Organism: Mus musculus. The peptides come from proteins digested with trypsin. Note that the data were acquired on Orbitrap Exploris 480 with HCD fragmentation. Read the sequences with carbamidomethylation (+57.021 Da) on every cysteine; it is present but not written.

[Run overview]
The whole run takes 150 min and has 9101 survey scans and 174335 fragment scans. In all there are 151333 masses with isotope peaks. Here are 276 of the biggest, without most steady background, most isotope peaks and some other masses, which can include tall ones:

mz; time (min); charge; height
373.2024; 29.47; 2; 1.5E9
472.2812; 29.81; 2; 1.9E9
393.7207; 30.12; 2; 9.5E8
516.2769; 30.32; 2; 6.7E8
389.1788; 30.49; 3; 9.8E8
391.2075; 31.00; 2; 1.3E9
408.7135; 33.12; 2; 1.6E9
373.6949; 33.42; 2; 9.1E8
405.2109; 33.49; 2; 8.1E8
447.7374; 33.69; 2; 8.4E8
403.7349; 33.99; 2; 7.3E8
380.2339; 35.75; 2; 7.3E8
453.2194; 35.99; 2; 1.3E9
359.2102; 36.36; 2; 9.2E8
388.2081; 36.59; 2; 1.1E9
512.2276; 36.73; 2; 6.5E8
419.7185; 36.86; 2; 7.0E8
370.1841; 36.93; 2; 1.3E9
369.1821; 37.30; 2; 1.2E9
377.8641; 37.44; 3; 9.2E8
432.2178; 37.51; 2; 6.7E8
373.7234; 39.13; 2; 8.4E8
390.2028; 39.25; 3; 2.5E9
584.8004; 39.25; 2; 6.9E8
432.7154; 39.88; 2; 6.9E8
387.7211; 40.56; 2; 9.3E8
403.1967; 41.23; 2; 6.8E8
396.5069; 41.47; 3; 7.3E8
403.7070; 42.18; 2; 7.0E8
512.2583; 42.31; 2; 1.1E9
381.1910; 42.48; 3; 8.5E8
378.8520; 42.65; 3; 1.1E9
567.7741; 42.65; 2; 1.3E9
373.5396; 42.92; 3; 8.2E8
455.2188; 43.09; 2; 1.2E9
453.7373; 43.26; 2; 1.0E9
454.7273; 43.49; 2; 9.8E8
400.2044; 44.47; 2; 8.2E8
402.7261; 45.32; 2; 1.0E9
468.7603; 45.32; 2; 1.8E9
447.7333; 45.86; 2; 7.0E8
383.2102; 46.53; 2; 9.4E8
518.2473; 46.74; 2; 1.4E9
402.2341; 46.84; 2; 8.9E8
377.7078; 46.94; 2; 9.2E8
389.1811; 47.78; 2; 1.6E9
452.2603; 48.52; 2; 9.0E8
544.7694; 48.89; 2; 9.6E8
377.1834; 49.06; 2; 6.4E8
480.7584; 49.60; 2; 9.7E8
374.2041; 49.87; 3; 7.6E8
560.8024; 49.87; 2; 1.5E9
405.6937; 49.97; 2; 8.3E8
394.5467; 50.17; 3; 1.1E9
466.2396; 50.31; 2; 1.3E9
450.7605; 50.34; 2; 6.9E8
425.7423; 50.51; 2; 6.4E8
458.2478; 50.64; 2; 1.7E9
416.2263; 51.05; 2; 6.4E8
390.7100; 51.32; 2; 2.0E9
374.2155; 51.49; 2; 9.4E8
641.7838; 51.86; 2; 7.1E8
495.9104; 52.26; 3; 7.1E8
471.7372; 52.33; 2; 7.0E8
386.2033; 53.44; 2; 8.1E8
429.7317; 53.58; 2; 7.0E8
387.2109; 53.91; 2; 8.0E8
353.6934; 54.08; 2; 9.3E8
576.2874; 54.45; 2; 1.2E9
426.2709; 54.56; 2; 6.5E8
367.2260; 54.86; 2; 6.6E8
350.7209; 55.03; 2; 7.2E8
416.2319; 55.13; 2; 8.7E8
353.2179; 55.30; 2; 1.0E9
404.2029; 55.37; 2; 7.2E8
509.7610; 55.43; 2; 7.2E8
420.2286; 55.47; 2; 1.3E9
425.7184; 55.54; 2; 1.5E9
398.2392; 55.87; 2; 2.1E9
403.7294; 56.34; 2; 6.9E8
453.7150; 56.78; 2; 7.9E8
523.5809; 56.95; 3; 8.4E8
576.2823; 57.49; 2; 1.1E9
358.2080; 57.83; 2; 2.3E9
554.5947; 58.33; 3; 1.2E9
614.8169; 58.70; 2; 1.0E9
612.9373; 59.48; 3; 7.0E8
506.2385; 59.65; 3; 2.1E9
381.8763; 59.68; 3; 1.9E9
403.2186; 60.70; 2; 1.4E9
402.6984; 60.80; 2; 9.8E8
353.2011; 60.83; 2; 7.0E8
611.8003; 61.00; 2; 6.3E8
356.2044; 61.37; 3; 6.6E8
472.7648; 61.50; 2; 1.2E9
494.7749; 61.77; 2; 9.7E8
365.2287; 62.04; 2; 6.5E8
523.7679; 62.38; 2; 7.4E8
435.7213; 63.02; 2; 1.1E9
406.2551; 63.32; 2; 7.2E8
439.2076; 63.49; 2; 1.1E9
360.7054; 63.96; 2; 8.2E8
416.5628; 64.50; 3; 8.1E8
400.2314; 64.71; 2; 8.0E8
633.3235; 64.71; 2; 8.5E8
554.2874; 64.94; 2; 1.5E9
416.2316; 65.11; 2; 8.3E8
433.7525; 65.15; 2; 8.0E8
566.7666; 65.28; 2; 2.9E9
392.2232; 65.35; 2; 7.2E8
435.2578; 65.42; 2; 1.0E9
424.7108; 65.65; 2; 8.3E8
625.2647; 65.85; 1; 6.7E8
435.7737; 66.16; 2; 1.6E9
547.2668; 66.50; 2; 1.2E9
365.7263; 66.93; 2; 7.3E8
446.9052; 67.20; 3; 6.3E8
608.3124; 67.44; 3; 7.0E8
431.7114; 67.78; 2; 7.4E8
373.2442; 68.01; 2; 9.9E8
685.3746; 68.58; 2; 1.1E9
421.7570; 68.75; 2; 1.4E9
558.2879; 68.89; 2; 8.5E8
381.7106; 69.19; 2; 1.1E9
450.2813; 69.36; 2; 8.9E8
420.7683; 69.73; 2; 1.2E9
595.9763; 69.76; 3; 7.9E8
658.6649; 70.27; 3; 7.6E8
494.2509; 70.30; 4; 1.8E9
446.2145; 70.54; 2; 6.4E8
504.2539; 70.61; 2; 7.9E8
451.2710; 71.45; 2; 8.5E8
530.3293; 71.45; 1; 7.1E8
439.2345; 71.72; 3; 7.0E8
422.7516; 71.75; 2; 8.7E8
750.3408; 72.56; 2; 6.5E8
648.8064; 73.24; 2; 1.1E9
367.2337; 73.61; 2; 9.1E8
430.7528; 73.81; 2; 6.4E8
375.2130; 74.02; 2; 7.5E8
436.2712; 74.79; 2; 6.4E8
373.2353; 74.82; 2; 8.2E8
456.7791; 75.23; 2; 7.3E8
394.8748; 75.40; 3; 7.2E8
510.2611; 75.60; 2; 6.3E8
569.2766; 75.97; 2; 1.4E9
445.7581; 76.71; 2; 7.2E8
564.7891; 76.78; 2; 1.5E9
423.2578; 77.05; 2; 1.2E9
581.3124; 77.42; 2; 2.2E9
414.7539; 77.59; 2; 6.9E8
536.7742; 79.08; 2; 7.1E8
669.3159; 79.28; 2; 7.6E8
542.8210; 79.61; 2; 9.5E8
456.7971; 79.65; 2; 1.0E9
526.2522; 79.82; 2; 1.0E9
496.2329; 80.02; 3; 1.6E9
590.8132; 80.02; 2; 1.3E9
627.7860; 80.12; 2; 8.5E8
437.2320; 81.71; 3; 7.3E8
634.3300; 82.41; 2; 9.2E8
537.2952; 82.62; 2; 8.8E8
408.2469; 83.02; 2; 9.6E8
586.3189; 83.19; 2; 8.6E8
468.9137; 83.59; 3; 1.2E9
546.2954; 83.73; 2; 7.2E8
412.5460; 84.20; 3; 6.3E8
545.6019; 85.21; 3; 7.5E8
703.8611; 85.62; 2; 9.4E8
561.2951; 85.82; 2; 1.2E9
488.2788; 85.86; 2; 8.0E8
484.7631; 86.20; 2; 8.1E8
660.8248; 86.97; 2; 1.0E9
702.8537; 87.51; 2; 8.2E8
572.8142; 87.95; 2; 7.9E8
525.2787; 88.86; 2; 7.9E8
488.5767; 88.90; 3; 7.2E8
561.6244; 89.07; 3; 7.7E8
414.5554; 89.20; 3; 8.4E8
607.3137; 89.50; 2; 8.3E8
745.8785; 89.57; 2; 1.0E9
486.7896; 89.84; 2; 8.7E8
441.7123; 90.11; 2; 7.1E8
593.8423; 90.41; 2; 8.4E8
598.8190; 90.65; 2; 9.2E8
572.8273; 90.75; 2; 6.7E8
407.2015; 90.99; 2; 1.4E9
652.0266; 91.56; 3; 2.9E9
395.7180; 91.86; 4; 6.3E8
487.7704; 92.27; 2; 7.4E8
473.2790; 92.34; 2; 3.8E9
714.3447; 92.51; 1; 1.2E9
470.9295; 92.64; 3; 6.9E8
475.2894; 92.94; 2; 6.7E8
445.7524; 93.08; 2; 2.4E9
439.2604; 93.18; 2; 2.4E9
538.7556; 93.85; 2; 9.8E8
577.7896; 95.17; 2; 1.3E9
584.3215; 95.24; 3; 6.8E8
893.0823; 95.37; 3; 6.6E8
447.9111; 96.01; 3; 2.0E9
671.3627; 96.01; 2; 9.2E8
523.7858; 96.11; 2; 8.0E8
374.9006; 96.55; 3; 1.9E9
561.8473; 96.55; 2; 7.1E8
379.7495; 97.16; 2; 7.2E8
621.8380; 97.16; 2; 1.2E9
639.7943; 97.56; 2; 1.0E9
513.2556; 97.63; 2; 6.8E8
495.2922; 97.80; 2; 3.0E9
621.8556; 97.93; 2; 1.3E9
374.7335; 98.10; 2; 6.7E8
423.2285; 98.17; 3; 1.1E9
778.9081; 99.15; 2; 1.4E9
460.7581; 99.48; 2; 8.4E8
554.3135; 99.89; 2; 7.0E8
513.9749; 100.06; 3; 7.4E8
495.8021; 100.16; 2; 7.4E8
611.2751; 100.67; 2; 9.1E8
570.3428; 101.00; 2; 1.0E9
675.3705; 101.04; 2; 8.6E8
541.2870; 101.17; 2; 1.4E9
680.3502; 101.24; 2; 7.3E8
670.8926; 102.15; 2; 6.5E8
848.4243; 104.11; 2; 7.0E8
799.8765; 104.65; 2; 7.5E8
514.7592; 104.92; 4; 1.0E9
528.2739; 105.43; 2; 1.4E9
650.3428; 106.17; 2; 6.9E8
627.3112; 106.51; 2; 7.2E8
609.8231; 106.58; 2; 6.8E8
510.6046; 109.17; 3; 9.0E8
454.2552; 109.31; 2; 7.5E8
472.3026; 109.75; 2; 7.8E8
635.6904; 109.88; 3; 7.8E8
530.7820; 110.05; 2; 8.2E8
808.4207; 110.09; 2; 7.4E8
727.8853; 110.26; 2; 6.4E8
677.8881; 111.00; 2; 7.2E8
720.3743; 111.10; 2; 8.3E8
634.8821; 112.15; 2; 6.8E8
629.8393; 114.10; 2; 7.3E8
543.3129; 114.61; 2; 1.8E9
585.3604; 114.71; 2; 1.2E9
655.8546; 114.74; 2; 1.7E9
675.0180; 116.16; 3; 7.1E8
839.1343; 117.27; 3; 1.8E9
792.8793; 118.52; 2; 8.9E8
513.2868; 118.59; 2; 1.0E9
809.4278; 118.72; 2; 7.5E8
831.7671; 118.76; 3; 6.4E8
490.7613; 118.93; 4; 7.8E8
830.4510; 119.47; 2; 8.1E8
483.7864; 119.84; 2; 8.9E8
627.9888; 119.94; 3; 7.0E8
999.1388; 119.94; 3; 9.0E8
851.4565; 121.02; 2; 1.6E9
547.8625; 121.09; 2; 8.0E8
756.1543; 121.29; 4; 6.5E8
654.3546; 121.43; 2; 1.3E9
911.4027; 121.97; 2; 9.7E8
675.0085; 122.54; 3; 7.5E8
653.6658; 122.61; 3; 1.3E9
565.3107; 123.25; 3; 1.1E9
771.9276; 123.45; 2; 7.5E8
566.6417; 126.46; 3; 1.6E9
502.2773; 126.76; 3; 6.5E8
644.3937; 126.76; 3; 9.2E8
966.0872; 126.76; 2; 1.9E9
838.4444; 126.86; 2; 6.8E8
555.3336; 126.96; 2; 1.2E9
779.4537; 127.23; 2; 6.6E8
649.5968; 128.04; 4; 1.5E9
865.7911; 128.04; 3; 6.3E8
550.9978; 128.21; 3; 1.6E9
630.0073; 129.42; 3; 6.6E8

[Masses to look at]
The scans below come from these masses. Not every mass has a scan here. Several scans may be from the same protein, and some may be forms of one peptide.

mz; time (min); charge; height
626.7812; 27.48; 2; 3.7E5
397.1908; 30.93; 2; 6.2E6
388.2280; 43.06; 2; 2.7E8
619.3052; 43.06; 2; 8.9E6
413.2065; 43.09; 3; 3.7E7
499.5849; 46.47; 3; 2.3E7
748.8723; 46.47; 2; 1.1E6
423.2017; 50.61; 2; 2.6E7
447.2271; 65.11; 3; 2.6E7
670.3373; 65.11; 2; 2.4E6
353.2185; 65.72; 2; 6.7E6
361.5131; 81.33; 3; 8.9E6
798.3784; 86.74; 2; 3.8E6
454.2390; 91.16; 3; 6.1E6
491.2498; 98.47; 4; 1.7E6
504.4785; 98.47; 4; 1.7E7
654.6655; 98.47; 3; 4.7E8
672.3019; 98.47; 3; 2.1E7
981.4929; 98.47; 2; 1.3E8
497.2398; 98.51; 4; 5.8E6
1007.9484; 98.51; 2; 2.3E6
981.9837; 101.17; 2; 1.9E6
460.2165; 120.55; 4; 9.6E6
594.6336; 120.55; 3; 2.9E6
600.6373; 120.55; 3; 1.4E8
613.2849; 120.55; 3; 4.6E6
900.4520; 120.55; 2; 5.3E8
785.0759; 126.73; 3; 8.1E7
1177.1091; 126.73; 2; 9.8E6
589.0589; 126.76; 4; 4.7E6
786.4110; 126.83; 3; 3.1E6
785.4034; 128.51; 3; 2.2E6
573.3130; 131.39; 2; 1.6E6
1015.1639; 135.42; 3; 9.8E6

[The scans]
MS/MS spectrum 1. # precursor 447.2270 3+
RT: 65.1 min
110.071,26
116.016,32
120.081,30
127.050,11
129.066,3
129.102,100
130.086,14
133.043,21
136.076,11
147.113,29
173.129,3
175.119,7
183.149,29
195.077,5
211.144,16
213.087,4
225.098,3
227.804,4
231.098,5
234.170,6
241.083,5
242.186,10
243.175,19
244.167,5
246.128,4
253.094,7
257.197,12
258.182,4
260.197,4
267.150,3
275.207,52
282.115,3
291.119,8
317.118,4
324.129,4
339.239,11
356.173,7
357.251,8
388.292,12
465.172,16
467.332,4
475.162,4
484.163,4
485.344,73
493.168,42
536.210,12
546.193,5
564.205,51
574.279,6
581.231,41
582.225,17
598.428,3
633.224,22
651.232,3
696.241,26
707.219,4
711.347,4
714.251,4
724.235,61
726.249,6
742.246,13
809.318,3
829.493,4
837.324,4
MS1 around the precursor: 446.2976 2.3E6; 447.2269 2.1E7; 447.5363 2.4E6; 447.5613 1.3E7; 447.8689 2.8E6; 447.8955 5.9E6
Matched peaks: 110.07 = H immonium | 129.10 = y1-18 | 130.09 = y1-17 | 133.04 = C(cam) immonium | 147.11 = y1 | 183.15 = internal IP-28 | 211.14 = internal IP | 225.10 = internal DH-28 | 231.10 = a2 | 241.08 = b2-18 | 242.19 = internal IK | 243.18 = y4^2+ | 253.09 = internal DH | 257.20 = y2-18 | 258.18 = y2-17 | 275.21 = y2 | 324.13 = internal DHA | 339.24 = internal PIK | 388.29 = y3 | 467.33 = y4-18 | 484.16 = internal DHAC | 485.34 = y4 | 493.17 = b4-18 | 564.21 = b5-18 | 598.43 = y5 | 714.25 = a6 | 724.24 = b6-18 | 742.25 = b6 | 829.49 = y7 | 837.32 = b7-18
ID: EEDHACIPIKK
Probability correct: 99%
Source protein: Elongation factor 2 (Eef2, P58252)

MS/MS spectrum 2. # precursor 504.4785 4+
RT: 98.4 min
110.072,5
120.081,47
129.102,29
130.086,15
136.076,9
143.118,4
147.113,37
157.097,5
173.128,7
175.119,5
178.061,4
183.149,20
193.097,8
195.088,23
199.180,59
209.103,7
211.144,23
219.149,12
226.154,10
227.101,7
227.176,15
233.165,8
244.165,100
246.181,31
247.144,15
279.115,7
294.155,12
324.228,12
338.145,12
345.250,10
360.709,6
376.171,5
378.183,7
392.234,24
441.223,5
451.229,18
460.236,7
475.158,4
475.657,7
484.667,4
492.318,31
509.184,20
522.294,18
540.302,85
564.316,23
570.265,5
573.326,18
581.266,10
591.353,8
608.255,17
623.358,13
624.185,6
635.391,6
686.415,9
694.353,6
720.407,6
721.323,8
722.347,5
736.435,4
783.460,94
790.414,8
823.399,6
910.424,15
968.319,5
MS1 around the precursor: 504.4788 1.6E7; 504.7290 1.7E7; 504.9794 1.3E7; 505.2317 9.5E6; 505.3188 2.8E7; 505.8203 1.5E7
Matched peaks: 110.07 = H immonium | 120.08 = F immonium | 129.10 = y1-18 | 130.09 = y1-17 | 147.11 = y1 | 173.13 = y3^2+ | 195.09 = b2 | 246.18 = y2 | 294.16 = b3 | 345.25 = y3 | 360.71 = y6^2+ | 376.17 = internal PMF | 378.18 = internal MFV | 441.22 = b4 | 475.16 = b8-18^2+ | 492.32 = y4 | 570.27 = b5 | 623.36 = y5 | 720.41 = y6
ID: GHVFEESQVAGTPMFVVK and an iron(III) ion in place of three protons (+52.911 Da), position not fixed by the fragments
Probability correct: 90%
Source protein: Elongation factor 2 (Eef2, P58252)

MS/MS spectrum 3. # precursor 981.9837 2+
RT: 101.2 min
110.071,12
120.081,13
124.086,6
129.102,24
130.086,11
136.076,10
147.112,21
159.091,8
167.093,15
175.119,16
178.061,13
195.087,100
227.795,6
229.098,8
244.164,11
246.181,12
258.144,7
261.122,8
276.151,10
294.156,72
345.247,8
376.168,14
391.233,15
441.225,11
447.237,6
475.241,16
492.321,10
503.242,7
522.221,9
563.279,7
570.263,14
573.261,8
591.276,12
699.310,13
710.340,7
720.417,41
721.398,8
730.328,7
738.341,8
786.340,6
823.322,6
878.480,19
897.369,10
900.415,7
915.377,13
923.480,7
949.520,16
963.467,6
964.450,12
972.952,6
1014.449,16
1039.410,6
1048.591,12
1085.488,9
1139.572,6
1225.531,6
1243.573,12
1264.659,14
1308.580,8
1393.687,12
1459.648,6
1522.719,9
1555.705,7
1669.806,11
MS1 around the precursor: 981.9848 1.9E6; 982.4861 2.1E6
Relative to scan 2, the neutral mass is about 51.93 Da lighter. Shared peaks include that scan's b3, b4, b5, y1, y2, y3, y4 and y6.
Matched peaks: 110.07 = H immonium | 120.08 = F immonium | 129.10 = y1-18 | 130.09 = y1-17 | 147.11 = y1 | 167.09 = a2 | 195.09 = b2 | 246.18 = y2 | 276.15 = b3-18 | 294.16 = b3 | 345.25 = y3 | 376.17 = internal PMF | 441.23 = b4 | 475.24 = internal PMFV | 492.32 = y4 | 570.26 = b5 | 699.31 = b6 | 720.42 = y6 | 786.34 = b7 | 878.48 = y8 | 897.37 = b8-18 | 900.42 = b17-17^2+ | 915.38 = b8 | 949.52 = y9 | 1014.45 = b9 | 1048.59 = y10 | 1085.49 = b10 | 1225.53 = b12-18 | 1243.57 = b12 | 1264.66 = y12 | 1393.69 = y13 | 1522.72 = y14 | 1669.81 = y15
ID: GHVFEESQ[+0.9840]VAGTPMFVVK
Probability correct: 99%
Source protein: Elongation factor 2 (Eef2, P58252)

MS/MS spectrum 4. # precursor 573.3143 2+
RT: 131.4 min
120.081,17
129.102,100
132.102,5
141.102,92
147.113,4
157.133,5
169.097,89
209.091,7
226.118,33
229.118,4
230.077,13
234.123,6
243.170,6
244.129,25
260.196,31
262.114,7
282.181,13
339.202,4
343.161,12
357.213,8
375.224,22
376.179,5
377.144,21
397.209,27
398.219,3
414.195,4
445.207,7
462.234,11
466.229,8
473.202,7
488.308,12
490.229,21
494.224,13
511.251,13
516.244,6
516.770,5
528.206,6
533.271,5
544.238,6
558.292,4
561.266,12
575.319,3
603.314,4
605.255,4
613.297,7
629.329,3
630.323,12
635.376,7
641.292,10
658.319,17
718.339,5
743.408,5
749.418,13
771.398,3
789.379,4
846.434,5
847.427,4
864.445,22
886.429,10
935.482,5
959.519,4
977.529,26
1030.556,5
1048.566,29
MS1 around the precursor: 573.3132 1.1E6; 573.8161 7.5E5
Matched peaks: 120.08 = F immonium | 132.10 = y1 | 141.10 = a2 | 169.10 = b2 | 229.12 = internal LD | 230.08 = internal DN | 243.17 = y2-17 | 244.13 = internal DK | 260.20 = y2 | 282.18 = b3 | 343.16 = internal LDN | 357.21 = y3-18 | 375.22 = y3 | 377.14 = internal DNF | 397.21 = b4 | 414.20 = internal ALDN | 488.31 = y4 | 490.23 = internal LDNF | 494.22 = b5-17 | 511.25 = b5 | 630.32 = a6 | 635.38 = y5 | 641.29 = b6-17 | 658.32 = b6 | 743.41 = a7 | 749.42 = y6 | 771.40 = b7 | 846.43 = y7-18 | 864.45 = y7 | 886.43 = b8 | 959.52 = y8-18 | 977.53 = y8 | 1030.56 = y9-18 | 1048.57 = y9
ID: PALDNFLDKL
Probability correct: 99%
Source protein: Elongation factor 2 (Eef2, P58252)

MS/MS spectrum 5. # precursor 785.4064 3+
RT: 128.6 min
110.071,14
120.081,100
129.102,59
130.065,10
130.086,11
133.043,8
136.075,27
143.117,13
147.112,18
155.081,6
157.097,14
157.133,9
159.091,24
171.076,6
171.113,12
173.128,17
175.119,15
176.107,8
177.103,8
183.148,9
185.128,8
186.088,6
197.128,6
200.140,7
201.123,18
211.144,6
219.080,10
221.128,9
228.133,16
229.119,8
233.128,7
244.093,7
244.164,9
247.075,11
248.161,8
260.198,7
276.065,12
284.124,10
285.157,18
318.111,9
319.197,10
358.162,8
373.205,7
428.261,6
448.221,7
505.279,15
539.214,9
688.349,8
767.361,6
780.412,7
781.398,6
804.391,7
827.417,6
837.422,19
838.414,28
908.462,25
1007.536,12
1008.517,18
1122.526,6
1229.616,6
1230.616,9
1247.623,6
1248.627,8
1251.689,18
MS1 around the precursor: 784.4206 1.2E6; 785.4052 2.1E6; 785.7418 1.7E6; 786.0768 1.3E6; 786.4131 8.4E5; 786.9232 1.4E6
Matched peaks: 120.08 = F immonium | 129.10 = a2 | 130.09 = y1-17 | 136.08 = Y immonium | 143.12 = internal VA-28 | 147.11 = y1 | 157.10 = b2 | 159.09 = W immonium | 171.11 = internal VA | 200.14 = internal VQ-28 | 228.13 = internal VQ | 244.09 = internal NE | 248.16 = y2 | 285.16 = b3 | 319.20 = y3 | 448.22 = b4 | 505.28 = y4 | 780.41 = y6 | 804.39 = b7 | 837.42 = y7 | 908.46 = y8 | 1007.54 = y9 | 1229.62 = b11-18 | 1230.62 = b11-17 | 1247.62 = b11 | 1248.63 = b11 iso1
ID: GVQYLNEIKDSVVAGFQWATK via the M+1 peak
Probability correct: 80%
Other contenders: something unlisted (20%)
Source protein: Elongation factor 2 (Eef2, P58252), if the peptide is right

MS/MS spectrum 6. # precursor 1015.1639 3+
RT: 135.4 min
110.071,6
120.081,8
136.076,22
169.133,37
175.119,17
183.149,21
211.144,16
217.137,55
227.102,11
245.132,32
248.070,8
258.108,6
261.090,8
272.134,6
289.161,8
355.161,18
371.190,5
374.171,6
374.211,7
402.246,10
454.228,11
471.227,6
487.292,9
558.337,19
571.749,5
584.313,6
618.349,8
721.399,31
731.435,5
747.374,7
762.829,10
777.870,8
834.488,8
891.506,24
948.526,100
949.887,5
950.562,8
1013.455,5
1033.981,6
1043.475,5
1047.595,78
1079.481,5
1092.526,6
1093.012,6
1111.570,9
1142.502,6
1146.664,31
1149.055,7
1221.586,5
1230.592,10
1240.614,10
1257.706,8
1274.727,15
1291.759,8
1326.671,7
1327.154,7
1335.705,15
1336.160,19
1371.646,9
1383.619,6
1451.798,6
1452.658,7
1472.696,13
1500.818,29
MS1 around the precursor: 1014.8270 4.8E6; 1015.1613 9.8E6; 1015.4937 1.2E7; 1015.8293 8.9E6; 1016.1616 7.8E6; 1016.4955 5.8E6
Matched peaks: 136.08 = Y immonium | 175.12 = y1 | 217.14 = a2 | 227.10 = internal PE | 245.13 = b2 | 258.11 = internal EQ | 272.13 = y2-17 | 289.16 = y2 | 355.16 = internal PEQ | 371.19 = internal EIQ | 402.25 = y3 | 454.23 = internal PEQV | 558.34 = y5 | 721.40 = y6 | 834.49 = y7 | 891.51 = y8 | 948.53 = y9 | 1047.60 = y10 | 1142.50 = b9 | 1146.66 = y11 | 1257.71 = y12-17 | 1274.73 = y12 | 1500.82 = y14
ID: LMEP[+15.9949]IYLVEIQCPEQVVGGIYGVLNR and a calcium ion in place of two protons (+37.947 Da), position not fixed by the fragments
Probability correct: 55%
Other contenders: LM[+15.9949]EPIYLVEIQCPEQVVGGIYGVLNR with a calcium ion in place of two protons (+37.947 Da) (unlocalised) (35%)
Too few site-determining ions to place the modification firmly.
Source protein: Elongation factor 2 (Eef2, P58252)

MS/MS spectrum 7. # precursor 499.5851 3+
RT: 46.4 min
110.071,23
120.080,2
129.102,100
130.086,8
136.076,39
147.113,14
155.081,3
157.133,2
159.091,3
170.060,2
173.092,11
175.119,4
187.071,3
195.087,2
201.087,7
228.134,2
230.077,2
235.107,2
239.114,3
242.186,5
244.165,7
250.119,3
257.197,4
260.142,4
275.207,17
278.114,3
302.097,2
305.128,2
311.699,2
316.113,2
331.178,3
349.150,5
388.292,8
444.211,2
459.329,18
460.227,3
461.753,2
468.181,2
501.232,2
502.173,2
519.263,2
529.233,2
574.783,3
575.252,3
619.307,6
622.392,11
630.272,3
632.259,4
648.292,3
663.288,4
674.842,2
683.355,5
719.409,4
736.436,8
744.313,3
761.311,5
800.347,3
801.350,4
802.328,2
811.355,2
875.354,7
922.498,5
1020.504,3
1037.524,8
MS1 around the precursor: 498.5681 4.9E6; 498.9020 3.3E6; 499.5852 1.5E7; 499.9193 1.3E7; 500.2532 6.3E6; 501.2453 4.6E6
Matched peaks: 129.10 = y1-18 | 130.09 = y1-17 | 136.08 = Y immonium | 147.11 = y1 | 173.09 = internal AE-28 | 187.07 = internal GE | 201.09 = internal AE | 235.11 = internal YA | 242.19 = internal IK | 250.12 = internal NY-28 | 257.20 = y2-18 | 260.14 = b2 | 275.21 = y2 | 278.11 = internal NY | 302.10 = internal EDG | 311.70 = y5^2+ | 316.11 = internal AED | 331.18 = b3 | 349.15 = internal NYA | 388.29 = y3 | 444.21 = internal KAED | 459.33 = y4 | 460.23 = b4 | 461.75 = y8^2+ | 519.26 = y9^2+ | 574.78 = y10-18^2+ | 575.25 = b5 | 619.31 = y11^2+ | 622.39 = y5 | 674.84 = y12-17^2+ | 683.36 = y12^2+ | 719.41 = y6-17 | 736.44 = y6 | 761.31 = b7 | 875.35 = b8 | 922.50 = y8 | 1020.50 = y9-17 | 1037.52 = y9
ID: MKAEDGENYAIKK
Probability correct: 99%
Source protein: Tubulin-specific chaperone A (Tbca, P48428)

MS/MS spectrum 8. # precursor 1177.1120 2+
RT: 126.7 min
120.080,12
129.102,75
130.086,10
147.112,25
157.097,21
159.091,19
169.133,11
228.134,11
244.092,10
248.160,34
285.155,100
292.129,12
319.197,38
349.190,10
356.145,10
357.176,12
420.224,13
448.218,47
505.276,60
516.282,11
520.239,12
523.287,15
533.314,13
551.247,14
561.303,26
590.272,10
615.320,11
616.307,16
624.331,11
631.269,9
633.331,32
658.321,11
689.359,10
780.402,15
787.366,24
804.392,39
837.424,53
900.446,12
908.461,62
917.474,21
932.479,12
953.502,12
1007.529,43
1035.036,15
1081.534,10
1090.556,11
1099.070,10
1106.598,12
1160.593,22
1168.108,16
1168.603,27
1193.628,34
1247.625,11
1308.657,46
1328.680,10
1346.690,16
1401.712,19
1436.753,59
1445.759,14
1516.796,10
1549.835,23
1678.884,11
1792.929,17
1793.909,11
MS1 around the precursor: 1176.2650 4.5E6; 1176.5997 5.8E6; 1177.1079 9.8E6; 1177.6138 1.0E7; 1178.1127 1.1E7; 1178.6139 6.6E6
Matched peaks: 120.08 = F immonium | 129.10 = a2 | 130.09 = y1-17 | 147.11 = y1 | 157.10 = b2 | 159.09 = W immonium | 228.13 = internal VQ | 244.09 = internal NE | 248.16 = y2 | 285.16 = b3 | 292.13 = internal QY | 319.20 = y3 | 357.18 = internal LNE | 420.22 = a4 | 448.22 = b4 | 505.28 = y4 | 520.24 = internal YLNE | 561.30 = b5 | 615.32 = y5-18 | 616.31 = y5-17 | 633.33 = y5 | 658.32 = b6-17 | 780.40 = y6 | 787.37 = b7-17 | 804.39 = b7 | 837.42 = y7 | 900.45 = b8-17 | 908.46 = y8 | 917.47 = b8 | 953.50 = y17^2+ | 1007.53 = y9 | 1035.04 = y18^2+ | 1090.56 = y19-17^2+ | 1099.07 = y19^2+ | 1106.60 = y10 | 1160.59 = b10 | 1168.11 = prec-18^2+ | 1168.60 = prec-17^2+ | 1193.63 = y11 | 1247.63 = b11 | 1308.66 = y12 | 1328.68 = b12-18 | 1346.69 = b12 | 1436.75 = y13 | 1445.76 = b13 | 1516.80 = b14 | 1549.84 = y14 | 1678.88 = y15 | 1792.93 = y16
ID: GVQYLNEIKDSVVAGFQWATK
Probability correct: 99%
Source protein: Elongation factor 2 (Eef2, P58252)

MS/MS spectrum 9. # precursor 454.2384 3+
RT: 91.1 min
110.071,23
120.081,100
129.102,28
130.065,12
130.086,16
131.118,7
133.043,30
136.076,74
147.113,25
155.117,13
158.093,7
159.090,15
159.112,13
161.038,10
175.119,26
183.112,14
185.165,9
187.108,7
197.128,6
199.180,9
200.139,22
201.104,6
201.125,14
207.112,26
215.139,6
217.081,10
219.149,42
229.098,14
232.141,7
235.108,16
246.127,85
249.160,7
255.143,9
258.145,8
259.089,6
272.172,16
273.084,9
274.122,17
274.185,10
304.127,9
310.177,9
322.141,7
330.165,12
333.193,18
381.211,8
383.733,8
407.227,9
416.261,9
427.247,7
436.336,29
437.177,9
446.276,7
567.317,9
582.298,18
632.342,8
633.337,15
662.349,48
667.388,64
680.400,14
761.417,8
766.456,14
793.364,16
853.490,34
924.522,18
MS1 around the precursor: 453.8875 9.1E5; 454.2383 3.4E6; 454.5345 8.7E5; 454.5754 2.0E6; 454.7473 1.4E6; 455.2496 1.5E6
Matched peaks: 133.04 = a1 | 136.08 = Y immonium | 158.09 = y1-17 | 175.12 = y1 | 246.13 = a2 | 255.14 = y2-17 | 258.15 = internal ASV | 272.17 = y2 | 274.12 = b2 | 304.13 = internal YAS-18 | 322.14 = internal YAS | 383.73 = y7^2+ | 427.25 = y8^2+ | 667.39 = y6 | 766.46 = y7 | 853.49 = y8 | 924.52 = y9
ID: CLYASVLT[-18.0106]AQPR
Probability correct: 85%
Other contenders: something unlisted (15%)
Source protein: Elongation factor 2 (Eef2, P58252)

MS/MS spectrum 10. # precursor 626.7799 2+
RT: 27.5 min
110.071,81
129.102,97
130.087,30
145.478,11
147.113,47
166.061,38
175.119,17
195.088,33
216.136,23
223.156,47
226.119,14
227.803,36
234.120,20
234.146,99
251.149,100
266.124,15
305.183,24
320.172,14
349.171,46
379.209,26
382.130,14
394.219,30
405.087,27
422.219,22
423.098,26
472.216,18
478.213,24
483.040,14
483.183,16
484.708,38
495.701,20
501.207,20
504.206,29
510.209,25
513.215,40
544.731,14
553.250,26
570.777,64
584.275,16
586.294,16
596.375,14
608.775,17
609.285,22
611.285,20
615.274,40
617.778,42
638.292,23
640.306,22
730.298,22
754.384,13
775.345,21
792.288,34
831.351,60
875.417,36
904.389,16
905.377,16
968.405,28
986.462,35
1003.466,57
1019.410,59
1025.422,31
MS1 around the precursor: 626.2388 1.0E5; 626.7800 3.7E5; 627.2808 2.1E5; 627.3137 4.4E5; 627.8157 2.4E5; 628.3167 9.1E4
Matched peaks: 110.07 = H immonium | 129.10 = y1-18 | 130.09 = y1-17 | 147.11 = y1 | 195.09 = internal GH | 216.14 = y2-18 | 234.15 = y2 | 349.17 = y3 | 394.22 = a5 | 422.22 = b5 | 478.21 = y4 | 483.18 = internal TDHE | 484.71 = y8^2+ | 501.21 = b10-18^2+ | 504.21 = y9-18^2+ | 510.21 = b10^2+ | 513.22 = y9^2+ | 544.73 = b11-18^2+ | 615.27 = y5 | 617.78 = prec-18^2+ | 638.29 = b7 | 730.30 = y6 | 775.35 = b8 | 831.35 = y7 | 904.39 = b9 | 968.41 = y8 | 1019.41 = b10 | 1025.42 = y9
ID: GGIGHTDHEDSK
Probability correct: 99%
Source protein: Isoform 2 of Zinc finger protein 277 (Znf277, E9Q6D6-2)

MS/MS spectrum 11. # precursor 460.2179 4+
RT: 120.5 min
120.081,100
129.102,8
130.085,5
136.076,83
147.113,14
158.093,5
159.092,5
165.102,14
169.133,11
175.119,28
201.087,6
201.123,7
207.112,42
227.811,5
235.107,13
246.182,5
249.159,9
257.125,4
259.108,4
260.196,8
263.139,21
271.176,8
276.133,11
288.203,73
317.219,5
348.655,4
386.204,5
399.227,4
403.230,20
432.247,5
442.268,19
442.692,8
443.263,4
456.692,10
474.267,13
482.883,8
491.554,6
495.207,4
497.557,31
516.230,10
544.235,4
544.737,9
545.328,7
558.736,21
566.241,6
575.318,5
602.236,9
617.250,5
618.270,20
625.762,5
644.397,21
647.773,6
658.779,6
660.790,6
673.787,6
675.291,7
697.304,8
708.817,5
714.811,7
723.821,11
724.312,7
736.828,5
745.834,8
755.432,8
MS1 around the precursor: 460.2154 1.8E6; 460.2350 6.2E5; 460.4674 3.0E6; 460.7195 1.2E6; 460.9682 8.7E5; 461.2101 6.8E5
Matched peaks: 120.08 = F immonium | 136.08 = Y immonium | 158.09 = y1-17 | 175.12 = y1 | 207.11 = a2 | 235.11 = b2 | 271.18 = y2-17 | 288.20 = y2 | 386.20 = y3-17 | 403.23 = y3 | 474.27 = y4 | 575.32 = y5 | 647.77 = y11^2+ | 697.30 = y12^2+ | 736.83 = y13-18^2+ | 745.83 = y13^2+
ID: AYLPVNESFGFTADLR, carrying a potassium ion in place of a proton (+37.956 Da) at an undetermined site
Probability correct: 90%
Source protein: Elongation factor 2 (Eef2, P58252)

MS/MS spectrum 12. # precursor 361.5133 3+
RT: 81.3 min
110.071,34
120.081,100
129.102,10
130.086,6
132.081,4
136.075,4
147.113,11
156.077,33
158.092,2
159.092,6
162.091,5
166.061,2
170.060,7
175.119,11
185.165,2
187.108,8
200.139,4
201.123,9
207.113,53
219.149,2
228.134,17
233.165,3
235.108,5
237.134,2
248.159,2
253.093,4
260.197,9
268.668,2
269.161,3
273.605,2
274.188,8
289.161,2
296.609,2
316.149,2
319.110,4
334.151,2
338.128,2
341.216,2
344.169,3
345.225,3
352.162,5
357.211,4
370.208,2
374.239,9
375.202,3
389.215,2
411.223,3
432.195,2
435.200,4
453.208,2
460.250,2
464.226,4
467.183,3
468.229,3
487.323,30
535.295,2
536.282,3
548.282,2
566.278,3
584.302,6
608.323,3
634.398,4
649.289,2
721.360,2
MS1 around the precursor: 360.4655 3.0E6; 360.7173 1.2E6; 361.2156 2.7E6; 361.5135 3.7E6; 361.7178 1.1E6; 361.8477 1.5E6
Matched peaks: 110.07 = H immonium | 120.08 = F immonium | 156.08 = y1 | 235.11 = a2 | 269.16 = y2 | 316.15 = internal DVT | 352.16 = internal DVH | 370.21 = y3 | 453.21 = internal HDVT | 464.23 = b8^2+ | 468.23 = y8^2+ | 584.30 = y5 | 721.36 = y6
ID: FDVHDVTLH
Probability correct: 75%
Other contenders: something unlisted (25%)
Source protein: Elongation factor 2 (Eef2, P58252), if the peptide is right

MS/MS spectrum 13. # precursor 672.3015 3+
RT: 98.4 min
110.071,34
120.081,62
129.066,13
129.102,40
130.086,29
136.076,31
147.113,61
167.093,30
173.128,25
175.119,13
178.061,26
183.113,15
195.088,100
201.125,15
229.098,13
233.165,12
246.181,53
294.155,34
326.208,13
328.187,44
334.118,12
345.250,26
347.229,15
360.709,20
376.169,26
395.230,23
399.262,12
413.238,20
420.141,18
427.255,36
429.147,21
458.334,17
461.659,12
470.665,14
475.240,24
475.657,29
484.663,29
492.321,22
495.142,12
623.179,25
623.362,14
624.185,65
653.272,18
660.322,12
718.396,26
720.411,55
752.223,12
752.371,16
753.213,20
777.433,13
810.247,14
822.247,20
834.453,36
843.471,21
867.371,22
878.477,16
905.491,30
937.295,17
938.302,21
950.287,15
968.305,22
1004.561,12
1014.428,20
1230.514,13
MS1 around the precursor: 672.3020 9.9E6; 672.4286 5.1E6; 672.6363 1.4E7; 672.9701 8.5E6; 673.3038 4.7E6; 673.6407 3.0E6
Same neutral mass as scan 2, in a different charge state and at about the same time. A modification may sit on another residue here, which would move the fragments between the two sites. The peaks in common include scan 2's y1, y2, y3, y3^2+, y4, y5, y6 and y6^2+.
Matched peaks: 110.07 = H immonium | 120.08 = F immonium | 129.10 = y1-18 | 130.09 = y1-17 | 147.11 = y1 | 167.09 = a2 | 173.13 = y3^2+ | 195.09 = b2 | 246.18 = y2 | 294.16 = b3 | 345.25 = y3 | 360.71 = y6^2+ | 376.17 = internal PMF | 475.24 = internal PMFV | 492.32 = y4 | 623.18 = b5 | 623.36 = y5 | 720.41 = y6 | 752.22 = b6 | 878.48 = y8 | 950.29 = b8-17
ID: GHVFEESQVAGTPMFVVK with an iron(III) ion in place of three protons (+52.911 Da) (unlocalised)
Probability correct: 90%
Source protein: Elongation factor 2 (Eef2, P58252)

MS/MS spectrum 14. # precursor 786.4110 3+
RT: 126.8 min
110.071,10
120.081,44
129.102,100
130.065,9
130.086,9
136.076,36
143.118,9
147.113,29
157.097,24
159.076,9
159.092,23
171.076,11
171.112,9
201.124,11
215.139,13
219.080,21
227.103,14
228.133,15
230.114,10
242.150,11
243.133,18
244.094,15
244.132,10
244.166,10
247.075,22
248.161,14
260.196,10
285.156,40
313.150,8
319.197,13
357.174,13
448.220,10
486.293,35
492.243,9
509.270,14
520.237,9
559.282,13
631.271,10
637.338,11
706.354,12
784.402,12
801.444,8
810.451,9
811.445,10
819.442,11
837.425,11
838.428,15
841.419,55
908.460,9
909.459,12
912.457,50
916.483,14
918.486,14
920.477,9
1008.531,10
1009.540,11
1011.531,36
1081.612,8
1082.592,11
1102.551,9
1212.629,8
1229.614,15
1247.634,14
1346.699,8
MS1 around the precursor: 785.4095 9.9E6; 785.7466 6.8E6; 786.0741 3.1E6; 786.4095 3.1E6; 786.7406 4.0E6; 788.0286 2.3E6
Against scan 8, this peptide measures about 4.00 Da heavier. Shared peaks include scan 8's b2, b3, b4, b11, b12, y1, y2 and y3. Shifted by that mass: that scan's y4 to 509.27, y5 to 637.34, y6 to 784.40, y7 to 841.42, y8 to 912.46.
Matched peaks: 120.08 = F immonium | 129.10 = a2 | 130.09 = y1-17 | 136.08 = Y immonium | 143.12 = internal VA-28 | 147.11 = y1 | 157.10 = b2 | 159.09 = W immonium | 171.11 = internal VA | 215.14 = internal EI-28 | 228.13 = internal VQ | 243.13 = internal EI | 244.09 = internal NE | 244.13 = internal KD | 248.16 = y2 | 285.16 = b3 | 319.20 = y3 | 357.17 = internal LNE | 448.22 = b4 | 492.24 = y4-17 | 509.27 = y4 | 637.34 = y5 | 784.40 = y6 | 841.42 = y7 | 912.46 = y8 | 916.48 = b17-17^2+ | 1011.53 = y9 | 1229.61 = b11-18 | 1247.63 = b11 | 1346.70 = b12
ID: GVQYLNEIKDSVVAGFQW[+3.9949]ATK
Probability correct: 90%
Source protein: Elongation factor 2 (Eef2, P58252)

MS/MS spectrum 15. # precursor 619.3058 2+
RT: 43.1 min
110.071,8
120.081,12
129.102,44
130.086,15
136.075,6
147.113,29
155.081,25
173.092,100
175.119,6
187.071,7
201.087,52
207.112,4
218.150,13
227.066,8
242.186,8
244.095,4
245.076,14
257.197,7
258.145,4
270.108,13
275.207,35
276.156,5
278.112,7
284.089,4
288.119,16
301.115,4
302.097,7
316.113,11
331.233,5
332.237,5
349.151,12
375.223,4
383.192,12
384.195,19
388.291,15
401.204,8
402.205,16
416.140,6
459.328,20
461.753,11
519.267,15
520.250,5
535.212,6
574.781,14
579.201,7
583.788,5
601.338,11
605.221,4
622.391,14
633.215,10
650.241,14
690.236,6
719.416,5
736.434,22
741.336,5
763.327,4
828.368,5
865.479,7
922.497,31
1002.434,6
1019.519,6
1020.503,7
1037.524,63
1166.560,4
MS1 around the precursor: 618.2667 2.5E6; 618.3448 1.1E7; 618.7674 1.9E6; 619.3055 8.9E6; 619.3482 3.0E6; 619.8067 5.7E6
Against scan 7, the neutral mass is about 259.14 Da lighter. Shared peaks include scan 7's y3, y4, y5, y6, y8, y8^2+, y9 and y9^2+. Moved by the same mass: that scan's b4 to 201.09 (b2 here), b5 to 316.11 (b3 here).
Matched peaks: 129.10 = y1-18 | 130.09 = y1-17 | 136.08 = Y immonium | 147.11 = y1 | 173.09 = a2 | 187.07 = internal GE | 201.09 = b2 | 227.07 = internal ED-18 | 242.19 = internal IK | 244.10 = internal EN | 245.08 = internal ED | 257.20 = y2-18 | 275.21 = y2 | 278.11 = internal NY | 284.09 = internal EDG-18 | 288.12 = a3 | 301.12 = internal GEN | 302.10 = internal EDG | 316.11 = b3 | 349.15 = internal NYA | 388.29 = y3 | 416.14 = internal DGEN | 459.33 = y4 | 461.75 = y8^2+ | 519.27 = y9^2+ | 574.78 = y10-18^2+ | 583.79 = y10^2+ | 622.39 = y5 | 736.43 = y6 | 865.48 = y7 | 922.50 = y8 | 1019.52 = y9-18 | 1020.50 = y9-17 | 1037.52 = y9 | 1166.56 = y10
ID: AEDGENYAIKK
Probability correct: 99%
Source protein: Tubulin-specific chaperone A (Tbca, P48428)

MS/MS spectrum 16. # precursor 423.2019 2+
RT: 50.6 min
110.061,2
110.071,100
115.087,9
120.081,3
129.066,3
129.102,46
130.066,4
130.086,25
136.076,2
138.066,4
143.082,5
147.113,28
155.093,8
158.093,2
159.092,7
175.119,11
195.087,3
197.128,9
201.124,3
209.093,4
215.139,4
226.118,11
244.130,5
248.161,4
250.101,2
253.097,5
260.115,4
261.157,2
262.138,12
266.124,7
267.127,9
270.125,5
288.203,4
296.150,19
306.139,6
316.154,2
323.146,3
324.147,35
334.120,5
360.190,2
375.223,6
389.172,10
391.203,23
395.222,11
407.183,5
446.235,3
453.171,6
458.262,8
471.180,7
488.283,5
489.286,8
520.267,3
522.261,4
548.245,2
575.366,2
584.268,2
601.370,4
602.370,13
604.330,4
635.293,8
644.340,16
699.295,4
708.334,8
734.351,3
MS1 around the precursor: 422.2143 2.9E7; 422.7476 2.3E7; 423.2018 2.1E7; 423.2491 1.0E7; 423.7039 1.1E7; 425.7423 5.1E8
Matched peaks: 129.10 = y1-18 | 130.09 = y1-17 | 147.11 = y1 | 244.13 = y2-18 | 262.14 = y2 | 375.22 = y3 | 458.26 = y4-18 | 471.18 = b4 | 584.27 = b5 | 699.30 = b6 | 734.35 = y6
ID: [-17.0265]-QEETIDK
Probability correct: 90%
Source protein: Isoform 2 of Zinc finger protein 277 (Znf277, E9Q6D6-2) (or a close relative)

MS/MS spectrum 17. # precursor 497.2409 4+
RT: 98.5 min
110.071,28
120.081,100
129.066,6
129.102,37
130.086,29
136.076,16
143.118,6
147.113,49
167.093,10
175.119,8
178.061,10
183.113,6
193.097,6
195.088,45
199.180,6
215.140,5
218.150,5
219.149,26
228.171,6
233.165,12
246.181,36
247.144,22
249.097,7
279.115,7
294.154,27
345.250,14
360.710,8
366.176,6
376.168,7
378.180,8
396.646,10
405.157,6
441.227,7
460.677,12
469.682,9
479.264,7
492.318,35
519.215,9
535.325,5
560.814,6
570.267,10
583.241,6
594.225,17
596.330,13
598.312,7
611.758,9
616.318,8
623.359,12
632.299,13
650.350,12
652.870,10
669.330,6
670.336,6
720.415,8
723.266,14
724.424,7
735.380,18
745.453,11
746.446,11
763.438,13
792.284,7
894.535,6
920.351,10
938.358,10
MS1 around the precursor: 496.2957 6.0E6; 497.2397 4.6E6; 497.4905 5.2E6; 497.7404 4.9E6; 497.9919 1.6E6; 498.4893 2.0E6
Against scan 3, this peptide measures about 22.98 Da heavier. The peaks in common include that scan's b2, b3, b4, y1, y2, y3, y4 and y6. Moved by the same mass: that scan's b8 to 938.36.
Matched peaks: 110.07 = H immonium | 120.08 = F immonium | 129.07 = internal AG | 129.10 = y1-18 | 130.09 = y1-17 | 147.11 = y1 | 167.09 = a2 | 195.09 = b2 | 219.15 = internal VF-28 | 228.17 = y2-18 | 246.18 = y2 | 247.14 = internal VF | 279.12 = internal MF | 294.15 = b3 | 345.25 = y3 | 360.71 = y6^2+ | 376.17 = internal PMF | 396.65 = b7-18^2+ | 441.23 = b4 | 460.68 = b8-18^2+ | 469.68 = b8^2+ | 492.32 = y4 | 519.22 = b9^2+ | 583.24 = b11^2+ | 594.23 = b5 | 623.36 = y5 | 720.42 = y6 | 723.27 = b6 | 792.28 = b7-18 | 920.35 = b8-18 | 938.36 = b8
ID: GHVFEESQVAGTPMFVVK and an aluminium ion in place of three protons (+23.958 Da), position not fixed by the fragments
Probability correct: 90%
Source protein: Elongation factor 2 (Eef2, P58252)

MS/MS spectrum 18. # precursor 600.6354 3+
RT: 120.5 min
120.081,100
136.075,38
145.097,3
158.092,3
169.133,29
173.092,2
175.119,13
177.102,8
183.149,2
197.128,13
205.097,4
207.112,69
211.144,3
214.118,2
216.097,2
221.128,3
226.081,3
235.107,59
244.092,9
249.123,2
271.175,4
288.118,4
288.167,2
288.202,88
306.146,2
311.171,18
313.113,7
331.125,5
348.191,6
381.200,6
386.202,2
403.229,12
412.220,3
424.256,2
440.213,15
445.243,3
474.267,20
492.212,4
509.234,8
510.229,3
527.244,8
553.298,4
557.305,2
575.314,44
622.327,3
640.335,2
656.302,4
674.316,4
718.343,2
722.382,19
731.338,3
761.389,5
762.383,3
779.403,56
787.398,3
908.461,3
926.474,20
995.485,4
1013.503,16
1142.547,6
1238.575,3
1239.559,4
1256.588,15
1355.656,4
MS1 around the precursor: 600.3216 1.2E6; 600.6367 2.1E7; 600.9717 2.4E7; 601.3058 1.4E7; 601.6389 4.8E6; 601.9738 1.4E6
Against scan 11, this peptide measures about 37.96 Da lighter. The peaks in common include that scan's b2, y1, y2, y3, y4 and y5.
Matched peaks: 120.08 = F immonium | 136.08 = Y immonium | 145.10 = internal TA-28 | 158.09 = y1-17 | 169.13 = internal PV-28 | 173.09 = internal TA | 175.12 = y1 | 177.10 = internal FG-28 | 183.15 = internal LP-28 | 197.13 = internal PV | 205.10 = internal FG | 207.11 = a2 | 211.14 = internal LP | 214.12 = internal VN | 216.10 = internal NE-28 | 221.13 = internal FT-28 | 226.08 = internal NE-18 | 235.11 = b2 | 244.09 = internal NE | 249.12 = internal FT | 271.18 = y2-17 | 288.12 = internal TAD | 288.20 = y2 | 306.15 = internal GFT | 311.17 = internal PVN | 313.11 = internal NES-18 | 331.13 = internal NES | 348.19 = b3 | 381.20 = y7-18^2+ | 386.20 = y3-17 | 403.23 = y3 | 424.26 = internal LPVN | 440.21 = internal PVNE | 445.24 = b4 | 474.27 = y4 | 527.24 = internal PVNES | 557.31 = y5-18 | 575.31 = y5 | 674.32 = internal PVNESF | 718.34 = y13-17^2+ | 722.38 = y6 | 761.39 = y7-18 | 762.38 = y7-17 | 779.40 = y7 | 787.40 = b7 | 908.46 = y8-18 | 926.47 = y8 | 995.49 = y9-18 | 1013.50 = y9 | 1142.55 = y10 | 1238.58 = y11-18 | 1239.56 = y11-17 | 1256.59 = y11 | 1355.66 = y12
ID: AYLPVNESFGFTADLR
Probability correct: 99%
Source protein: Elongation factor 2 (Eef2, P58252)

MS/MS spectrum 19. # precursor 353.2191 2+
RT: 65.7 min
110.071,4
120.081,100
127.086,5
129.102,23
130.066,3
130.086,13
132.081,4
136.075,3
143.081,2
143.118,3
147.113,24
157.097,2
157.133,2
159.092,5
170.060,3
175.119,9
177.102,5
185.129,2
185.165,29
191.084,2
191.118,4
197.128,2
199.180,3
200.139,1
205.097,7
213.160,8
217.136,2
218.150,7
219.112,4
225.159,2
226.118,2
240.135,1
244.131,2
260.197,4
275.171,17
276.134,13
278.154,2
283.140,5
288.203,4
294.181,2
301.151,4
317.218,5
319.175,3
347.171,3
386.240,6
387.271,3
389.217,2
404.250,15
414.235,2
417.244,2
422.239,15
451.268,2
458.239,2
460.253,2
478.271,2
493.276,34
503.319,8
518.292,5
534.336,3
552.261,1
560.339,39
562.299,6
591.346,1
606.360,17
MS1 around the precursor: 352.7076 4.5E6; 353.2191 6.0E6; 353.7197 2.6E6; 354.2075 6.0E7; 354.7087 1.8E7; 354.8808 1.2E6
Matched peaks: 120.08 = F immonium | 129.10 = y1-18 | 130.09 = y1-17 | 147.11 = y1 | 157.13 = internal LA-28 | 185.13 = internal LA | 185.17 = a2 | 191.12 = internal AF-28 | 200.14 = y2-18 | 213.16 = b2 | 218.15 = y2 | 219.11 = internal AF | 275.17 = y3 | 276.13 = internal AFG | 347.17 = internal AFGA | 389.22 = internal LAFG | 422.24 = y4 | 493.28 = y5 | 606.36 = y6
ID: VLAFGAK
Probability correct: 90%
Further peaks fit a co-eluting peptide: FGVSGIK, charge 2, m/z 354.21; its peaks: 205.10 = b2 | 260.20 = y2 | 317.22 = y3 | 404.25 = y4 | 503.32 = y5 | 560.34 = y6

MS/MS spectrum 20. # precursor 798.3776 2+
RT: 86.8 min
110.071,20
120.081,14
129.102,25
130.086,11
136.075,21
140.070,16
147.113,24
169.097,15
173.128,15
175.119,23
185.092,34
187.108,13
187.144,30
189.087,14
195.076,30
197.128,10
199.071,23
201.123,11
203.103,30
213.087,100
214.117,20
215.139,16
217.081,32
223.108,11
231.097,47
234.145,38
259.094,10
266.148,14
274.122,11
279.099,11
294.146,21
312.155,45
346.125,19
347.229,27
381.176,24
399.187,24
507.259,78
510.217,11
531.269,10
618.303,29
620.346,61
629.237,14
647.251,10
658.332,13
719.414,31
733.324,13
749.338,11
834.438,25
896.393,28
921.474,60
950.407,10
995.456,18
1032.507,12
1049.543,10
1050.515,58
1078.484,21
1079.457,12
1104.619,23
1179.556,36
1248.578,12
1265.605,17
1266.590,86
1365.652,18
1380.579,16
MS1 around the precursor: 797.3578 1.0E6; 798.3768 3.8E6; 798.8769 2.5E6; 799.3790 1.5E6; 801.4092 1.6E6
Matched peaks: 129.10 = y1-18 | 130.09 = y1-17 | 147.11 = y1 | 169.10 = internal VS-18 | 173.13 = internal TV-28 | 187.11 = internal VS | 189.09 = internal SE-28 | 199.07 = internal SE-18 | 201.12 = internal TV | 203.10 = a2 | 213.09 = b2-18 | 217.08 = internal SE | 231.10 = b2 | 234.15 = y2 | 259.09 = internal EE | 274.12 = internal LC | 312.16 = b3-18 | 346.13 = internal SEE | 347.23 = y3 | 399.19 = b4-18 | 507.26 = y4 | 620.35 = y5 | 719.41 = y6 | 834.44 = y7 | 921.47 = y8 | 1032.51 = y9-18 | 1050.52 = y9 | 1179.56 = y10 | 1248.58 = y11-18 | 1266.59 = y11 | 1365.65 = y12
ID: ETVSEESN[+0.9840]VLCLSK
Probability correct: 99%
Source protein: Elongation factor 2 (Eef2, P58252)

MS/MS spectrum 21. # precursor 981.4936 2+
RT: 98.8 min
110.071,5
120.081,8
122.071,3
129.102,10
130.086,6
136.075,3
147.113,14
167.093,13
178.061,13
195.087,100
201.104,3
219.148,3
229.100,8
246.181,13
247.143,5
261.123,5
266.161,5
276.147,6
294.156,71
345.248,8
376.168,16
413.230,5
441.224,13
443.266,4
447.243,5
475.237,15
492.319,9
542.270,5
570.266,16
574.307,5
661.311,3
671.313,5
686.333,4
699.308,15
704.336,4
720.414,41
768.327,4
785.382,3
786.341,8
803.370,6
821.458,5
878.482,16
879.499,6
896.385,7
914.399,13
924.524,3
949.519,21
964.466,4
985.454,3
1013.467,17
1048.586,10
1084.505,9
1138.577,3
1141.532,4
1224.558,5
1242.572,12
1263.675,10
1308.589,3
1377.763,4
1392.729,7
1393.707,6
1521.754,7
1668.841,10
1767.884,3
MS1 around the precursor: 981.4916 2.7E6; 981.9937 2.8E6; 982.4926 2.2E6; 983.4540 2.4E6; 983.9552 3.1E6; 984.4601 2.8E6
Against scan 3, this peptide measures about 0.98 Da lighter. Recurring here: that scan's y1, y2, y3, y4, y6, y8, y9 and y10. Moved by the same mass: that scan's b8 to 914.40, b9 to 1013.47, b10 to 1084.51, b12 to 1242.57, y12 to 1263.68.
Matched peaks: 110.07 = H immonium | 120.08 = F immonium | 129.10 = y1-18 | 130.09 = y1-17 | 147.11 = y1 | 167.09 = a2 | 195.09 = b2 | 201.10 = internal PM-28 | 219.15 = internal VF-28 | 229.10 = internal PM | 246.18 = y2 | 247.14 = internal VF | 266.16 = a3 | 276.15 = b3-18 | 294.16 = b3 | 345.25 = y3 | 376.17 = internal PMF | 413.23 = a4 | 441.22 = b4 | 475.24 = internal PMFV | 492.32 = y4 | 542.27 = a5 | 570.27 = b5 | 574.31 = internal PMFVV | 661.31 = b13-18^2+ | 671.31 = a6 | 699.31 = b6 | 720.41 = y6 | 768.33 = b7-18 | 786.34 = b7 | 821.46 = y7 | 878.48 = y8 | 896.39 = b8-18 | 914.40 = b8 | 949.52 = y9 | 1013.47 = b9 | 1048.59 = y10 | 1084.51 = b10 | 1141.53 = b11 | 1224.56 = b12-18 | 1242.57 = b12 | 1263.68 = y12 | 1392.73 = y13 | 1521.75 = y14 | 1668.84 = y15 | 1767.88 = y16
ID: GHVFEESQVAGTPMFVVK
Probability correct: 99%
Source protein: Elongation factor 2 (Eef2, P58252)

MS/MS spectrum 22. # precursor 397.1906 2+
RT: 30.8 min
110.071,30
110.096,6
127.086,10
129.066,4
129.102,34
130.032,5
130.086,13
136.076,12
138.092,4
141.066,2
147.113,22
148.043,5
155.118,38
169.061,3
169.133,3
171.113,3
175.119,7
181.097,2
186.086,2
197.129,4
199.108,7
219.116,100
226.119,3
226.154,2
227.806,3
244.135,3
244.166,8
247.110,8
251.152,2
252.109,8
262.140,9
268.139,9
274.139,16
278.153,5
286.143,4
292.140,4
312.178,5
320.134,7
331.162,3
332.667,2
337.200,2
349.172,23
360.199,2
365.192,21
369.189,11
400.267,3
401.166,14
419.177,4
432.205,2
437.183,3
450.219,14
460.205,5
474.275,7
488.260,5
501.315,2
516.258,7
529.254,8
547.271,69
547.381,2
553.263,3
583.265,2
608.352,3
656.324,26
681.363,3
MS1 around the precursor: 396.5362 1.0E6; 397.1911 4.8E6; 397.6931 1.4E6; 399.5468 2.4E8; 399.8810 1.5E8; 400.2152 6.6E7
Matched peaks: 129.10 = y1-18 | 130.09 = y1-17 | 147.11 = y1 | 169.13 = internal VP-28 | 171.11 = internal PT-28 | 181.10 = internal PT-18 | 197.13 = internal VP | 199.11 = internal PT | 219.12 = a2 | 247.11 = b2 | 262.14 = y2 | 274.14 = y5^2+ | 331.16 = y3-18 | 349.17 = y3 | 365.19 = prec-64^2+ | 401.17 = internal PTSD | 432.21 = y4-18 | 450.22 = y4 | 547.27 = y5
ID: M[+15.9949]VPTSDK
Probability correct: 99%
Source protein: Elongation factor 2 (Eef2, P58252)

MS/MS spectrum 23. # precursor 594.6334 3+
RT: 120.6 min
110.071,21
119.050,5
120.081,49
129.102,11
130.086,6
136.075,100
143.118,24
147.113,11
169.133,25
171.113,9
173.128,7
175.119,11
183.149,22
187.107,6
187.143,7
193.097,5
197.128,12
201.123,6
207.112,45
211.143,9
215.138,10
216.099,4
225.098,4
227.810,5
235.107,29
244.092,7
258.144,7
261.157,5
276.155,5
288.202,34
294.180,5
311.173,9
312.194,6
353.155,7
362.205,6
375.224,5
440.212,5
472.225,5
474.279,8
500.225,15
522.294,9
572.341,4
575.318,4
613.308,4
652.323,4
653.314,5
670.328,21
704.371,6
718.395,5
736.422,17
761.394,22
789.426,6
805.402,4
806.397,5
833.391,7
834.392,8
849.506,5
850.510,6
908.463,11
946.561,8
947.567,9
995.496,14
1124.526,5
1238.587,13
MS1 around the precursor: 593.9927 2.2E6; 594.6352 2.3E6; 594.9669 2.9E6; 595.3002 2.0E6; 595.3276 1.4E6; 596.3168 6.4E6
Matched peaks: 120.08 = F immonium | 136.08 = Y immonium | 169.13 = internal PV-28 | 175.12 = y1 | 183.15 = internal LP-28 | 197.13 = internal PV | 207.11 = a2 | 211.14 = internal LP | 216.10 = internal NE-28 | 235.11 = b2 | 244.09 = internal NE | 288.20 = y2 | 311.17 = internal PVN | 440.21 = internal PVNE | 704.37 = y6 | 761.39 = y7 | 908.46 = y8 | 995.50 = y9 | 1124.53 = y10 | 1238.59 = y11
ID: AYLPVNESFGFTAD[-18.0106]LR
Probability correct: 45%
Other contenders: AYLPVNESFGFT[-18.0106]ADLR (45%); something unlisted (10%)
Too few site-determining ions to place the modification firmly.
Source protein: Elongation factor 2 (Eef2, P58252)

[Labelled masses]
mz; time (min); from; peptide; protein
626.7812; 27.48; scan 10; GGIGHTDHEDSK; Znf277
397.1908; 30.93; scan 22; M[+15.9949]VPTSDK; Eef2
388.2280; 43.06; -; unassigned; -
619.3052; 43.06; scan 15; AEDGENYAIKK; Tbca
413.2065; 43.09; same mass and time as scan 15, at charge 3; AEDGENYAIKK; Tbca
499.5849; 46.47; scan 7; MKAEDGENYAIKK; Tbca
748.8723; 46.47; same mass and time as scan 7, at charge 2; MKAEDGENYAIKK; Tbca
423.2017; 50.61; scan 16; [-17.0265]-QEETIDK; Znf277 (or a close relative)
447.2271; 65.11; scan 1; EEDHACIPIKK; Eef2
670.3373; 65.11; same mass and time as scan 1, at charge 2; EEDHACIPIKK; Eef2
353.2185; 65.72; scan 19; VLAFGAK; -
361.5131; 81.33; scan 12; FDVHDVTLH (uncertain); Eef2, if the peptide is right
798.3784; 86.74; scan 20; ETVSEESN[+0.9840]VLCLSK; Eef2
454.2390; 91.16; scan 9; CLYASVLT[-18.0106]AQPR; Eef2
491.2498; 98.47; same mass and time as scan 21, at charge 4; GHVFEESQVAGTPMFVVK; Eef2
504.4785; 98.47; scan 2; GHVFEESQVAGTPMFVVK and an iron(III) ion in place of three protons (+52.911 Da), position not fixed by the fragments; Eef2
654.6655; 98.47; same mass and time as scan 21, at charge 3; GHVFEESQVAGTPMFVVK; Eef2
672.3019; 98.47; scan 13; GHVFEESQVAGTPMFVVK with an iron(III) ion in place of three protons (+52.911 Da) (unlocalised); Eef2
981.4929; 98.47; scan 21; GHVFEESQVAGTPMFVVK; Eef2
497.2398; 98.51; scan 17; GHVFEESQVAGTPMFVVK and an aluminium ion in place of three protons (+23.958 Da), position not fixed by the fragments; Eef2
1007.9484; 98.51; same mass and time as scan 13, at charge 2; GHVFEESQVAGTPMFVVK with an iron(III) ion in place of three protons (+52.911 Da) (unlocalised); Eef2
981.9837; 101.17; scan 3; GHVFEESQ[+0.9840]VAGTPMFVVK; Eef2
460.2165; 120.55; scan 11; AYLPVNESFGFTADLR with a potassium ion in place of a proton (+37.956 Da) (unlocalised); Eef2
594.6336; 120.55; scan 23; AYLPVNESFGFTAD[-18.0106]LR (site uncertain); Eef2
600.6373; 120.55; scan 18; AYLPVNESFGFTADLR; Eef2
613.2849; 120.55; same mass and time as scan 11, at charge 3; AYLPVNESFGFTADLR plus a potassium ion in place of a proton (+37.956 Da), site not determined; Eef2
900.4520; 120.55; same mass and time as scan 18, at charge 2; AYLPVNESFGFTADLR; Eef2
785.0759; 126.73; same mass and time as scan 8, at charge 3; GVQYLNEIKDSVVAGFQWATK; Eef2
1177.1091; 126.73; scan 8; GVQYLNEIKDSVVAGFQWATK; Eef2
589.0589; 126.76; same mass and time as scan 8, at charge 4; GVQYLNEIKDSVVAGFQWATK; Eef2
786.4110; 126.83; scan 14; GVQYLNEIKDSVVAGFQW[+3.9949]ATK; Eef2
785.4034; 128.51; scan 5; GVQYLNEIKDSVVAGFQWATK via the M+1 peak (uncertain); Eef2, if the peptide is right
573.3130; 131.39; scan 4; PALDNFLDKL; Eef2
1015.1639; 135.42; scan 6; LMEP[+15.9949]IYLVEIQCPEQVVGGIYGVLNR, carrying a calcium ion in place of two protons (+37.947 Da) at an undetermined site (site uncertain); Eef2

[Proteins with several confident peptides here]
- Scans 1, 2, 3, 4, 6, 8, 9, 11, 13, 14, 17, 18, 20, 21, 22 and 23: 9 peptides of Elongation factor 2 (Eef2, P58252). These scans cover residues 401-407, 562-572, 581-594, 668-688, 728-765, 768-801 and 849-858 of its 858 residues. Scans 5 and 12 may belong here too.
- Scans 7 and 15: 2 peptides of Tubulin-specific chaperone A (Tbca, P48428). These scans cover residues 40-52 of its 108 residues.
- Scans 10 and 16: 2 peptides of Isoform 2 of Zinc finger protein 277 (Znf277, E9Q6D6-2). These scans cover residues 23-34 and 311-317 of its 457 residues. 1 of the peptides could also come from a close relative.